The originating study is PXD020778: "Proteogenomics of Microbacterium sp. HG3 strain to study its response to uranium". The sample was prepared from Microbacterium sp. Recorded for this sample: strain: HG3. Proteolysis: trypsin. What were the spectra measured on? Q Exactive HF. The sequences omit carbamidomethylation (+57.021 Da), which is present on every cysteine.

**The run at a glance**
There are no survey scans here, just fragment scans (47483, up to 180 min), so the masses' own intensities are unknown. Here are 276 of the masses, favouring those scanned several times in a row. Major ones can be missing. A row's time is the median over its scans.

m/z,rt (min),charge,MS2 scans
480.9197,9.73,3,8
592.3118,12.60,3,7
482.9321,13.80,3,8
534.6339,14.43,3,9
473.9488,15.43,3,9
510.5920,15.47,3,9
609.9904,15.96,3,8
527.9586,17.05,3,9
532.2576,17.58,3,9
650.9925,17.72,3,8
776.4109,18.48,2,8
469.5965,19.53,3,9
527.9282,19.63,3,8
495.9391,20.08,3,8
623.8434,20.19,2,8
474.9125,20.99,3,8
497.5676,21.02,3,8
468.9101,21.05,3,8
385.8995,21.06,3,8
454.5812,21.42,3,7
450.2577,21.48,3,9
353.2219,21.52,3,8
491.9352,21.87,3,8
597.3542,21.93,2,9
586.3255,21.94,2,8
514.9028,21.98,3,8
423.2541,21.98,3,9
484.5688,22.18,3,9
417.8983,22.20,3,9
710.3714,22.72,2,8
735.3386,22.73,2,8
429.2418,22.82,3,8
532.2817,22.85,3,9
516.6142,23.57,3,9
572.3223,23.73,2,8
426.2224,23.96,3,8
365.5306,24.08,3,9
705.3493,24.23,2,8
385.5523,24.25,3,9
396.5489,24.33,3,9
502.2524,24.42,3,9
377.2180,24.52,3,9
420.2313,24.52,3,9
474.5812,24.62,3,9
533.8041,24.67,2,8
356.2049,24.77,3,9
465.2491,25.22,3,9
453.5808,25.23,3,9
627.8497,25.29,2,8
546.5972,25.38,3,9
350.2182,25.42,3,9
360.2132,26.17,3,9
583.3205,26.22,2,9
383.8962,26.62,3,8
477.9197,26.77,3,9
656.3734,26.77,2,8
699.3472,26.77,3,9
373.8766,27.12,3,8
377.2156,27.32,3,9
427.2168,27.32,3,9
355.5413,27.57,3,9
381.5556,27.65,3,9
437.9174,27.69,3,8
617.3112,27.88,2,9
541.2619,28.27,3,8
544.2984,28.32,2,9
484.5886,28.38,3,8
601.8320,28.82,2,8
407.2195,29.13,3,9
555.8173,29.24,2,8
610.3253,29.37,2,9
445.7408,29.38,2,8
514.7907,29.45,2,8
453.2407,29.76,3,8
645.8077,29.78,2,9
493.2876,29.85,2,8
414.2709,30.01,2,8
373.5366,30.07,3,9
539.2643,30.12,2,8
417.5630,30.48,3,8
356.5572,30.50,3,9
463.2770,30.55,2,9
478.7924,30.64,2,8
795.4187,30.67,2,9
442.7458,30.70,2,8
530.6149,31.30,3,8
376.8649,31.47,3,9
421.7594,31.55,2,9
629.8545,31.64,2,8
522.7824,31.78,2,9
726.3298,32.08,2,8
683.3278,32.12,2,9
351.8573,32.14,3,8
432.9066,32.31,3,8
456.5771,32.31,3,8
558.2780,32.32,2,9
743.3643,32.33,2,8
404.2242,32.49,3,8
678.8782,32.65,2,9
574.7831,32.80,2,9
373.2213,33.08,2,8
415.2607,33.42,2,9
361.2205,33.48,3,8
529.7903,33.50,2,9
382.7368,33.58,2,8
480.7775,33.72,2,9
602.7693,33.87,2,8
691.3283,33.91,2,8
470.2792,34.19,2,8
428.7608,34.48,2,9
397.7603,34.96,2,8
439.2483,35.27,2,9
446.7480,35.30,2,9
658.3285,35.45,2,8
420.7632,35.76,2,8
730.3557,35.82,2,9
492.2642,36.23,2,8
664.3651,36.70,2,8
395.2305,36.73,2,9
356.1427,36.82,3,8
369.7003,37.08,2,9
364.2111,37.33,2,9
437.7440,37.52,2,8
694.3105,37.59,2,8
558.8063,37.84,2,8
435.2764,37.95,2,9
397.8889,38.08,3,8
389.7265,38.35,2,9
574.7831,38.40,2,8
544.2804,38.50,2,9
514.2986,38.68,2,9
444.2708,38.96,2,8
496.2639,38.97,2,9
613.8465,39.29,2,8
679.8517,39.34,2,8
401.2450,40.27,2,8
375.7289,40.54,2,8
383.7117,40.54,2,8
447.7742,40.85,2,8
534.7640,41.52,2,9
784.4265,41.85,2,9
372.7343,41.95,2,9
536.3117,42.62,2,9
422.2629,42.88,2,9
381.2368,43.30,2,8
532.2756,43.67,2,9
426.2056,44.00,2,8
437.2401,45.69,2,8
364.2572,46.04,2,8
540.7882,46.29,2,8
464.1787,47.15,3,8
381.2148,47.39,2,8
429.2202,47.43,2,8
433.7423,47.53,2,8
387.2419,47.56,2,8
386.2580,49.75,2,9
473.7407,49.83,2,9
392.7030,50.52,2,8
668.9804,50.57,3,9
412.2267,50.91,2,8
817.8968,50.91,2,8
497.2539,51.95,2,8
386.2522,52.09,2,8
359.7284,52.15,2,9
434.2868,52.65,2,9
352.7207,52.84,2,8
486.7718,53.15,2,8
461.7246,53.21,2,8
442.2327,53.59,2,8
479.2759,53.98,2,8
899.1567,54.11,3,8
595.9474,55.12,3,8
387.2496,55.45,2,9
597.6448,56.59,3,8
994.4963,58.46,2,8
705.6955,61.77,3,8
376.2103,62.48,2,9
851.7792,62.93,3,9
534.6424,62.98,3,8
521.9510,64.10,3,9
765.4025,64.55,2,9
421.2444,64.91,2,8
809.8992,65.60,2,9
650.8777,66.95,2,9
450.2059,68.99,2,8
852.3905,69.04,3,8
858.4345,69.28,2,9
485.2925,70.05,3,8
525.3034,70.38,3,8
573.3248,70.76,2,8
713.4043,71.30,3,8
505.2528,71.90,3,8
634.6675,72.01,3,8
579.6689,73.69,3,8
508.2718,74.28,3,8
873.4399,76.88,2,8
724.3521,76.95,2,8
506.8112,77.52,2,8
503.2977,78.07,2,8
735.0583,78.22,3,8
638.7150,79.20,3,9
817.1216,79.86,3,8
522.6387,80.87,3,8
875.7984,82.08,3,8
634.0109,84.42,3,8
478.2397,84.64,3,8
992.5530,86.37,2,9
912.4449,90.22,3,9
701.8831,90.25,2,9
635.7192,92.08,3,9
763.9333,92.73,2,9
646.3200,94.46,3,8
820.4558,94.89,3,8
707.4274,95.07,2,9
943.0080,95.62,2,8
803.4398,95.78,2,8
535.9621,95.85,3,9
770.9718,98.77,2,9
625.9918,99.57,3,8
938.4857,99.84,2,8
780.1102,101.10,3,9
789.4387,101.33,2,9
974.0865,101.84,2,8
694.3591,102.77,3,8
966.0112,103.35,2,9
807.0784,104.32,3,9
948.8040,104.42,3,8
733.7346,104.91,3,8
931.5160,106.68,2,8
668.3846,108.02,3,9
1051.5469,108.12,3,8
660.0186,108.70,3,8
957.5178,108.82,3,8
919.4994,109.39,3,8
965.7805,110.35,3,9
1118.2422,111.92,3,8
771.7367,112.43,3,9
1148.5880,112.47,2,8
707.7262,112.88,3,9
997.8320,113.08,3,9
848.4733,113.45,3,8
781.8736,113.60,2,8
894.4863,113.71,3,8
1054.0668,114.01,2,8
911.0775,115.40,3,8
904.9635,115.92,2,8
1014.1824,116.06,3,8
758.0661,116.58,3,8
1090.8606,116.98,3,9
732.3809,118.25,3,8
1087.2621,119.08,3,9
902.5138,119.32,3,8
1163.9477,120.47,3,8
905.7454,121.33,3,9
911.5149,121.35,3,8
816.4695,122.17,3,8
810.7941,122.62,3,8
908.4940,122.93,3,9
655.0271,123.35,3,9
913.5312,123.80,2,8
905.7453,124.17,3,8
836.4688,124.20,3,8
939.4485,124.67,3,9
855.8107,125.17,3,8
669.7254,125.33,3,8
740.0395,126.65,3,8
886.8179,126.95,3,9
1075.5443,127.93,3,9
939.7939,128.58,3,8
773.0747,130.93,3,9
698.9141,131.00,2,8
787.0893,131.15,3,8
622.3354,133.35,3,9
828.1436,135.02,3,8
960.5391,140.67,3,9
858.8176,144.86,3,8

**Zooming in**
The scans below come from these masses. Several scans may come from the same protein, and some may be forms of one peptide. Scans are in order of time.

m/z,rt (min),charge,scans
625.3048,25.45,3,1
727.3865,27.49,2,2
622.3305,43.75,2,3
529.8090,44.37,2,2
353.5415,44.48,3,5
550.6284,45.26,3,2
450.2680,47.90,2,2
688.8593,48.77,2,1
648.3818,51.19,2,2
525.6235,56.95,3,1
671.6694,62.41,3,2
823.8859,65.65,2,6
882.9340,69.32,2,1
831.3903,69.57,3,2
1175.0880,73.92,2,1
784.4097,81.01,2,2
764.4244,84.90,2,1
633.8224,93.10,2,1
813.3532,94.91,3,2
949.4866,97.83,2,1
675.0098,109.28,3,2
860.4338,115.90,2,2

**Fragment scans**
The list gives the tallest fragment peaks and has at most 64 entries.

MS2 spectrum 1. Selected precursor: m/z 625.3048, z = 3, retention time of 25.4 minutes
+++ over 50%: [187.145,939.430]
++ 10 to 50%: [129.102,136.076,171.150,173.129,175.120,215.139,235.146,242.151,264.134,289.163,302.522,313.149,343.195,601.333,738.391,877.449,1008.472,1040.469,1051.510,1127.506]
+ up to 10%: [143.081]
Top candidate: TLQYVAASTPDTEAHNR
Reliability: strong, 90%
Ions assigned: 175.120 (y1), 289.163 (y2), 939.430 (y8), 1040.469 (y9), 1127.506 (y10), 215.139 (b2), 343.195 (b3), 187.145 (a2), 143.081 (AA internal), 242.151 (LQ internal), 136.076 (immonium Y)

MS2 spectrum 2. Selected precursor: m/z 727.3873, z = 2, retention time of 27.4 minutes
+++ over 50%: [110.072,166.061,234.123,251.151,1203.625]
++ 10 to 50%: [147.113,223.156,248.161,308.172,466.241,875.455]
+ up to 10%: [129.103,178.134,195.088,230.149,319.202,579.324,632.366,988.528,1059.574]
Top candidate: IHGSALGADELAATK
Reliability: very strong, 99%
Ions assigned: 147.113 (y1), 248.161 (y2), 319.202 (y3), 632.366 (y6), 875.455 (y9), 988.528 (y10), 1059.574 (y11), 1203.625 (y13), 251.151 (b2), 308.172 (b3), 466.241 (b5), 579.324 (b6), 129.103 (y1-H2O), 230.149 (y2-H2O), 223.156 (a2), 195.088 (HG internal), 110.072 (immonium H)

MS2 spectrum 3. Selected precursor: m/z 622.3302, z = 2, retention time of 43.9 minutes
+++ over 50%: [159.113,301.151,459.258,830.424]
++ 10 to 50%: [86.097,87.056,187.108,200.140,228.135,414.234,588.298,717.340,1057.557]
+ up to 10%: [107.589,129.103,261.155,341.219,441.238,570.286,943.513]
Top candidate: SVNLLEEPTGGK
Reliability: very strong, 99%
Ions assigned: 261.155 (y3), 459.258 (y5), 588.298 (y6), 717.340 (y7), 830.424 (y8), 943.513 (y9), 1057.557 (y10), 187.108 (b2), 301.151 (b3), 414.234 (b4), 129.103 (y1-H2O), 570.286 (y6-H2O), 159.113 (a2), 200.140 (NL-CO internal), 228.135 (NL internal), 341.219 (NLL internal), 86.097 (immonium L/I), 87.056 (immonium N)

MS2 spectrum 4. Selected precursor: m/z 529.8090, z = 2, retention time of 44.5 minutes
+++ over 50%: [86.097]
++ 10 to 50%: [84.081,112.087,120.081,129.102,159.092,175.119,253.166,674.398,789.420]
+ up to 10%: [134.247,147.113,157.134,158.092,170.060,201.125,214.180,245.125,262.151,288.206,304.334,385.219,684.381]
Top candidate: LRDWLISR
Reliability: very strong, 99%
Ions assigned: 175.119 (y1), 262.151 (y2), 674.398 (y5), 789.420 (y6), 385.219 (b3), 684.381 (b5), 158.092 (y1-NH3), 245.125 (y2-NH3), 253.166 (b2-NH3), 201.125 (IS internal), 86.097 (immonium L/I), 112.087 (immonium R-NH3), 159.092 (immonium W)

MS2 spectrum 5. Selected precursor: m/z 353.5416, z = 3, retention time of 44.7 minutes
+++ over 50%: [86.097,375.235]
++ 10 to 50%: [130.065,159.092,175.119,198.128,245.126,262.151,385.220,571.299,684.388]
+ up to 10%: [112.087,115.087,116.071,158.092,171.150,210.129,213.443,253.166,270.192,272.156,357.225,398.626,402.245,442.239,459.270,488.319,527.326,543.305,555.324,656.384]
The same neutral mass as scan 4, in a different charge state and at about the same time. The peaks in common include scan 4's b3, b5, y1 and y2.
Top candidate: LRDWLISR
Reliability: very strong, 99%
Ions assigned: 175.119 (y1), 262.151 (y2), 375.235 (y3), 488.319 (y4), 270.192 (b2), 385.220 (b3), 571.299 (b4), 684.388 (b5), 158.092 (y1-NH3), 245.126 (y2-NH3), 656.384 (y5-H2O), 253.166 (b2-NH3), 357.225 (a3), 543.305 (a4), 86.097 (immonium L/I), 112.087 (immonium R-NH3), 159.092 (immonium W)

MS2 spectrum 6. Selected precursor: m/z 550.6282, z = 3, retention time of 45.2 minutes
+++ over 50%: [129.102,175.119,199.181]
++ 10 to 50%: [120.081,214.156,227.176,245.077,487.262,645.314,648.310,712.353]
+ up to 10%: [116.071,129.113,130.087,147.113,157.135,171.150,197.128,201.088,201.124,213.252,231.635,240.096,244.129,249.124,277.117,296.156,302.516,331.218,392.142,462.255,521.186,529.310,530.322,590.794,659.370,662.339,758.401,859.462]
Top candidate: LIKDEFEIAEMRR
Reliability: very strong, 99%
Ions assigned: 175.119 (y1), 331.218 (y2), 462.255 (y3), 231.635 (y3++), 296.156 (y4++), 662.339 (y5), 590.794 (y9++), 648.310 (y10++), 712.353 (y11++), 227.176 (b2), 645.314 (y5-NH3), 758.401 (y6-NH3), 199.181 (a2), 201.088 (AE internal), 244.129 (KD internal), 245.077 (DE internal), 249.124 (EF-CO internal), 277.117 (EF internal), 521.186 (DEFE internal), 120.081 (immonium F), 129.113 (immonium R)

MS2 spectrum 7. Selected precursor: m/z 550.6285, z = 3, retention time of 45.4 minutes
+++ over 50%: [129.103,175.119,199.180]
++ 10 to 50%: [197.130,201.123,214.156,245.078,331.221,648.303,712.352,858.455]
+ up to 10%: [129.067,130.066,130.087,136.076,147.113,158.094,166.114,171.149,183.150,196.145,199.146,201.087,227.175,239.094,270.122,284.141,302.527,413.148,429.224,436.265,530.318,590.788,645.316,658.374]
Same precursor as scan 6 and at about the same time. The peaks in common include scan 6's b2, y1, y2, y9++, y10++ and y11++.
Top candidate: LIKDEFEIAEMRR
Reliability: strong, 90%
Ions assigned: 175.119 (y1), 331.221 (y2), 166.114 (y2++), 590.788 (y9++), 648.303 (y10++), 712.352 (y11++), 227.175 (b2), 158.094 (y1-NH3), 645.316 (y5-NH3), 429.224 (b7-H2O++), 199.180 (a2), 201.087 (AE internal), 245.078 (DE internal)

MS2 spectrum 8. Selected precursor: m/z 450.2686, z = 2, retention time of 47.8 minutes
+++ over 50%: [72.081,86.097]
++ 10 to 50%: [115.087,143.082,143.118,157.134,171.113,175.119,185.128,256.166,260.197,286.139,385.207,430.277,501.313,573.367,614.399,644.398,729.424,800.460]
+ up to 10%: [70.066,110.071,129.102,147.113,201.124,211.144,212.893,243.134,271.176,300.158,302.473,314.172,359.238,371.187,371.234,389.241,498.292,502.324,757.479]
Top candidate: VADLAAALR
Reliability: very strong, 99%
Ions assigned: 175.119 (y1), 359.238 (y3), 430.277 (y4), 501.313 (y5), 614.399 (y6), 729.424 (y7), 800.460 (y8), 171.113 (b2), 286.139 (b3), 271.176 (y2-NH3), 143.118 (a2), 157.134 (LA-CO internal), 185.128 (LA internal), 72.081 (immonium V), 86.097 (immonium L/I)
Probably co-isolated: AALAAIEIK (2+, m/z 450.28): 143.082 (b2), 147.113 (y1), 256.166 (b3), 260.197 (y2), 389.241 (y3), 502.324 (y4), 644.398 (y6), 757.479 (y7)

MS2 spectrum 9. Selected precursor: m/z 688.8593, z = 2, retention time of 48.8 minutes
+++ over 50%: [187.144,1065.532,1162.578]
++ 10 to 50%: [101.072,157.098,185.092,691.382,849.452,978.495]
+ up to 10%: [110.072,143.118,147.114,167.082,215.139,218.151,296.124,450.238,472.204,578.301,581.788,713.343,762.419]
Top candidate: TIPSESALQTMAK
Reliability: very strong, 99%
Ions assigned: 147.114 (y1), 218.151 (y2), 450.238 (y4), 578.301 (y5), 691.382 (y6), 762.419 (y7), 849.452 (y8), 978.495 (y9), 1065.532 (y10), 1162.578 (y11), 581.788 (y11++), 215.139 (b2), 187.144 (a2), 157.098 (PS-CO internal), 167.082 (PS-H2O internal), 185.092 (PS internal), 472.204 (PSESA internal), 101.072 (immonium Q)

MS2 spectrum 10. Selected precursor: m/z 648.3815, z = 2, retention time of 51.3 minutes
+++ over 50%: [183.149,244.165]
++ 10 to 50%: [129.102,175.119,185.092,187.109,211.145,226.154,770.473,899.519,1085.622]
Top candidate: LPSVEGLDLKPK
Reliability: strong, 90%
Ions assigned: 244.165 (y2), 770.473 (y7), 899.519 (y8), 1085.622 (y10), 211.145 (b2), 129.102 (y1-H2O), 226.154 (y2-H2O), 183.149 (a2), 185.092 (PS internal), 187.109 (SV internal)

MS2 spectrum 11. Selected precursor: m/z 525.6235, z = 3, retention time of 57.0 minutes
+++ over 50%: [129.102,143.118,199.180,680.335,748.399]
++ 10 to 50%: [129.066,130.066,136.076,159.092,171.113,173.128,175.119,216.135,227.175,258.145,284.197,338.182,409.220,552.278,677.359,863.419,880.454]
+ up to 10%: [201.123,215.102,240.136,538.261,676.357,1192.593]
Top candidate: LLGVGGSKDPLEAYR
Reliability: very strong, 99%
Ions assigned: 175.119 (y1), 338.182 (y2), 409.220 (y3), 538.261 (y4), 748.399 (y6), 863.419 (y7), 1192.593 (y11), 227.175 (b2), 284.197 (b3), 199.180 (a2), 143.118 (LG-CO internal), 171.113 (LG internal), 216.135 (SK internal), 136.076 (immonium Y)

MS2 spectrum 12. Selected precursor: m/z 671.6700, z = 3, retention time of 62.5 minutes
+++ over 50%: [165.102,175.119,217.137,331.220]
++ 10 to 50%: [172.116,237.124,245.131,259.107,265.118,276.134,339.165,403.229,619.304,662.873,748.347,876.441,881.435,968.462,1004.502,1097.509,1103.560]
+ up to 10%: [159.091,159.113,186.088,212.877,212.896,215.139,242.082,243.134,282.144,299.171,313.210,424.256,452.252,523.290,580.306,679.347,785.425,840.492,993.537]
Top candidate: FQTYLEQVQKETDIDR
Reliability: very strong, 99%
Ions assigned: 175.119 (y1), 403.229 (y3), 619.304 (y5), 748.347 (y6), 876.441 (y7), 1004.502 (y8), 1103.560 (y9), 276.134 (b2), 259.107 (b2-NH3)

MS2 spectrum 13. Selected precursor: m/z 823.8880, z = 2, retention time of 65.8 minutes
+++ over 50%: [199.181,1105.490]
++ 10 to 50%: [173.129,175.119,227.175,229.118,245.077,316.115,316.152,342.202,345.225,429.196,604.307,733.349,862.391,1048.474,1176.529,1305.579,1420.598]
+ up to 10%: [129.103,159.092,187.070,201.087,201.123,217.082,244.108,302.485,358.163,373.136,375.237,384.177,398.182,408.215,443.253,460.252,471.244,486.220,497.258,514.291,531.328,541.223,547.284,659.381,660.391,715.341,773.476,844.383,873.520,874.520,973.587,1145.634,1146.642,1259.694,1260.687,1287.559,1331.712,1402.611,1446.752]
Top candidate: LLDEAGWEEGSDGIR
Reliability: very strong, 99%
Ions assigned: 175.119 (y1), 345.225 (y3), 460.252 (y4), 547.284 (y5), 604.307 (y6), 733.349 (y7), 862.391 (y8), 1048.474 (y9), 1105.490 (y10), 1176.529 (y11), 1305.579 (y12), 1420.598 (y13), 227.175 (b2), 342.202 (b3), 471.244 (b4), 715.341 (y7-H2O), 844.383 (y8-H2O), 1287.559 (y12-H2O), 199.181 (a2), 443.253 (a4), 187.070 (EG internal), 201.087 (EA internal), 201.123 (LD-CO internal), 217.082 (DE-CO internal), 229.118 (LD internal), 244.108 (GW internal), 245.077 (DE internal), 316.115 (DEA internal), 358.163 (LDE internal), 373.136 (DEAG internal), 429.196 (LDEA internal), 159.092 (immonium W)

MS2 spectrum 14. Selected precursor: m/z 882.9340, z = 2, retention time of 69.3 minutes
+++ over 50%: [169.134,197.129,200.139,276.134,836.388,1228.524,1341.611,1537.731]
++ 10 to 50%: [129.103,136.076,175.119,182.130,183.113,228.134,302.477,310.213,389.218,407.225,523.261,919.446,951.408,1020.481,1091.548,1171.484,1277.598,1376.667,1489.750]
Top candidate: QVPVLGGYDPTDYGQR
Reliability: very strong, 99%
Ions assigned: 175.119 (y1), 523.261 (y4), 836.388 (y7), 951.408 (y8), 1171.484 (y10), 1228.524 (y11), 1341.611 (y12), 1537.731 (y14), 228.134 (b2), 407.225 (b4-NH3), 200.139 (a2), 169.134 (VP-CO internal), 197.129 (VP internal), 310.213 (PVL internal), 136.076 (immonium Y)
Probably co-isolated: FQIVDAATGEVVDSSAR (2+, m/z 882.94): 276.134 (b2), 389.218 (b3), 919.446 (y9), 1277.598 (y13), 1376.667 (y14), 1489.750 (y15)

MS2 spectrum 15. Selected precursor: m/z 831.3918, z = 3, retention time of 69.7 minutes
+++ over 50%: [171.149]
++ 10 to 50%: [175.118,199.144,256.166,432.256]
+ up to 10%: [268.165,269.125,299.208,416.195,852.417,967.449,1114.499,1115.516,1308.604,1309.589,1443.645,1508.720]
Top candidate: VVGAWDDLEAQGHFDFSADKER
Reliability: strong, 90%
Ions assigned: 175.118 (y1), 432.256 (y3), 852.417 (y7), 967.449 (y8), 1308.604 (y11), 199.144 (b2), 256.166 (b3), 171.149 (a2)

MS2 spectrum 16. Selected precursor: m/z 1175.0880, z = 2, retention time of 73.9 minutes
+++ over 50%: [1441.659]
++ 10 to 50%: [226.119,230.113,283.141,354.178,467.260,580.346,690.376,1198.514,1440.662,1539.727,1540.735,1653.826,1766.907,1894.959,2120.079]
Top candidate: TQPQGALLVGSVN(deam)YDDAETTIR
Reliability: moderate, 70%
Ions assigned: 690.376 (y6), 1198.514 (y10), 1441.659 (y13), 1540.735 (y14), 1653.826 (y15), 1766.907 (y16), 1894.959 (y18), 2120.079 (y20), 230.113 (b2), 226.119 (QP internal), 283.141 (PQG internal)

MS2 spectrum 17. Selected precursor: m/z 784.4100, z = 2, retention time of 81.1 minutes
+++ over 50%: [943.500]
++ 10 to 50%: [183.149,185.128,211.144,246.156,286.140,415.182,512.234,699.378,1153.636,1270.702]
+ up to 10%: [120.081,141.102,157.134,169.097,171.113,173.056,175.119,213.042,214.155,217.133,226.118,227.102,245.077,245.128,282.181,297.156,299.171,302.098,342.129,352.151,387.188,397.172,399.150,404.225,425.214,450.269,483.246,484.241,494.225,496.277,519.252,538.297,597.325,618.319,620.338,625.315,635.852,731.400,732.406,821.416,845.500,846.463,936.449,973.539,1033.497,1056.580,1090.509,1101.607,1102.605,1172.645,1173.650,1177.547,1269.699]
Top candidate: IGDEPIPFPAGIDAR
Reliability: very strong, 99%
Ions assigned: 175.119 (y1), 246.156 (y2), 699.378 (y7), 943.500 (y9), 1056.580 (y10), 1153.636 (y11), 171.113 (b2), 286.140 (b3), 415.182 (b4), 512.234 (b5), 625.315 (b6), 397.172 (b4-H2O), 494.225 (b5-H2O), 387.188 (a4), 484.241 (a5), 597.325 (a6), 141.102 (PA-CO internal), 169.097 (PA internal), 173.056 (GD internal), 183.149 (PI-CO internal), 211.144 (PI internal), 217.133 (PF-CO internal), 226.118 (PAG internal), 227.102 (EP internal), 245.077 (DE internal), 245.128 (PF internal), 302.098 (GDE internal), 342.129 (DEP internal), 399.150 (GDEP internal), 120.081 (immonium F)
Probably co-isolated: IALPAGAQLIVDTQR (2+, m/z 783.45): 185.128 (b2), 404.225 (y3), 519.252 (y4), 618.319 (y5), 731.400 (y6)

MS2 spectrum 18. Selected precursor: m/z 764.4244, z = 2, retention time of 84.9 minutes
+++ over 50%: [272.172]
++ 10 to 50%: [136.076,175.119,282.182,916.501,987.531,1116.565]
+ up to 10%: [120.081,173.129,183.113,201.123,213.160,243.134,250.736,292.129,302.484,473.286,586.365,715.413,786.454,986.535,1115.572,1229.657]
Top candidate: VTVLEAEAELGGAIR
Reliability: very strong, 99%
Ions assigned: 175.119 (y1), 473.286 (y5), 586.365 (y6), 715.413 (y7), 786.454 (y8), 986.535 (y10), 1115.572 (y11), 201.123 (b2), 183.113 (b2-H2O), 282.182 (b3-H2O), 173.129 (a2)

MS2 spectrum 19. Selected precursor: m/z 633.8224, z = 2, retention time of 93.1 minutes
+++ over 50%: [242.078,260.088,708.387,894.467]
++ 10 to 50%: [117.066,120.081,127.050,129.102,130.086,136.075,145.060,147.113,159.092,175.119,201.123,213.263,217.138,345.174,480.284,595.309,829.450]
Top candidate: GSDLWLDSFVK
Reliability: very strong, 99%
Ions assigned: 147.113 (y1), 480.284 (y4), 595.309 (y5), 708.387 (y6), 894.467 (y7), 145.060 (b2), 260.088 (b3), 129.102 (y1-H2O), 130.086 (y1-NH3), 127.050 (b2-H2O), 242.078 (b3-H2O), 117.066 (a2), 120.081 (immonium F), 159.092 (immonium W)

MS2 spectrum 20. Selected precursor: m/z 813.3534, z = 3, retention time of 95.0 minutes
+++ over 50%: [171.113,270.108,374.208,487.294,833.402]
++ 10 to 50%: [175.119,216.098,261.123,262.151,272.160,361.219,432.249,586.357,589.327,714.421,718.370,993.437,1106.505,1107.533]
Top candidate: no confident match

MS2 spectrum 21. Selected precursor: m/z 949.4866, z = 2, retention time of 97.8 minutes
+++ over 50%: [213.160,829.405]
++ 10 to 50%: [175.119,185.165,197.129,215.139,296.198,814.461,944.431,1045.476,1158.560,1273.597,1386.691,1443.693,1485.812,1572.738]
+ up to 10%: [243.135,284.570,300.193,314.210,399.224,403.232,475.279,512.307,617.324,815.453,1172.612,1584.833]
Top candidate: VLIEGIDITDPDVDIDR
Reliability: strong, 90%
Ions assigned: 175.119 (y1), 403.232 (y3), 617.324 (y5), 829.405 (y7), 944.431 (y8), 1045.476 (y9), 1158.560 (y10), 1273.597 (y11), 1443.693 (y13), 1572.738 (y14), 213.160 (b2), 512.307 (b5), 185.165 (a2), 197.129 (IT-H2O internal), 215.139 (IT internal), 243.135 (IE internal), 399.224 (GIDI internal)

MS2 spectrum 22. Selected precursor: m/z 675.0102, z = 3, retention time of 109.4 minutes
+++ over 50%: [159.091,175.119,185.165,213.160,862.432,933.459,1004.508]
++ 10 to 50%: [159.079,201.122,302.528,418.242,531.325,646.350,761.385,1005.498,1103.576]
Top candidate: IVSAYEAWVAATDDLATAR
Reliability: very strong, 99%
Ions assigned: 175.119 (y1), 418.242 (y4), 531.325 (y5), 646.350 (y6), 761.385 (y7), 862.432 (y8), 933.459 (y9), 1004.508 (y10), 1103.576 (y11), 213.160 (b2), 185.165 (a2), 159.091 (immonium W)

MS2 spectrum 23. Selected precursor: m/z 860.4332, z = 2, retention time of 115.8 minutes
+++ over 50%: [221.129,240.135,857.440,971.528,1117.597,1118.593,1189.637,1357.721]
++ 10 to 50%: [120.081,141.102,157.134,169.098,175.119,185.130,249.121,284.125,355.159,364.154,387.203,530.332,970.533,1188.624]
Top candidate: TFDPAAFLPDDLLER
Reliability: very strong, 99%
Ions assigned: 175.119 (y1), 530.332 (y4), 857.440 (y7), 970.533 (y8), 1117.597 (y9), 1188.624 (y10), 249.121 (b2), 364.154 (b3), 221.129 (a2), 141.102 (PA-CO internal), 169.098 (PA internal), 240.135 (PAA internal), 284.125 (DPA internal), 387.203 (PAAF internal), 120.081 (immonium F), 1118.593 (y9 isotope)

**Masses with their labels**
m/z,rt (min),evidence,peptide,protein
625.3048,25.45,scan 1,TLQYVAASTPDTEAHNR,-
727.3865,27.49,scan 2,IHGSALGADELAATK,-
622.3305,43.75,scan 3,SVNLLEEPTGGK,Amino acid ABC transporter ATP-binding protein (A0ACD4B802)
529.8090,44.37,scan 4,LRDWLISR,leuS
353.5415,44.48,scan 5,LRDWLISR,leuS
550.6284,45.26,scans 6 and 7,LIKDEFEIAEMRR,-
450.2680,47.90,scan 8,VADLAAALR,-
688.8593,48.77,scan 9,TIPSESALQTMAK,-
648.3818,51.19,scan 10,LPSVEGLDLKPK,leuS
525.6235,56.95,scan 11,LLGVGGSKDPLEAYR,dcp
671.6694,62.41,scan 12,FQTYLEQVQKETDIDR,leuS
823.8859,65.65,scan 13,LLDEAGWEEGSDGIR,-
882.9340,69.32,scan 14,QVPVLGGYDPTDYGQR,-
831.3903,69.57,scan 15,VVGAWDDLEAQGHFDFSADKER,-
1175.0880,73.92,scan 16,TQPQGALLVGSVN(deam)YDDAETTIR (uncertain),"Uncharacterized protein (A0ACD4B4L3), if the peptide is right"
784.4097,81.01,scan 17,IGDEPIPFPAGIDAR,Uncharacterized protein (A0ACD4B4L3)
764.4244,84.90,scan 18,VTVLEAEAELGGAIR,-
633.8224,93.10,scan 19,GSDLWLDSFVK,-
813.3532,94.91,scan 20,unassigned,-
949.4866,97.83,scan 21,VLIEGIDITDPDVDIDR,Amino acid ABC transporter ATP-binding protein (A0ACD4B802)
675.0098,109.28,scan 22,IVSAYEAWVAATDDLATAR,-
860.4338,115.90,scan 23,TFDPAAFLPDDLLER,-

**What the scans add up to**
- Scans 3 and 21: 2 peptides of Amino acid ABC transporter ATP-binding protein (NMQ05_03680, A0ACD4B802, Microbacterium maritypicum). These scans cover residues 57-85 of its 251 residues.
- Scans 4, 5, 10 and 12: 3 peptides of Leucine--tRNA ligase (leuS, A0A4Y4B777, Microbacterium maritypicum). These scans cover residues 300-315, 464-471 and 501-512 of its 863 residues.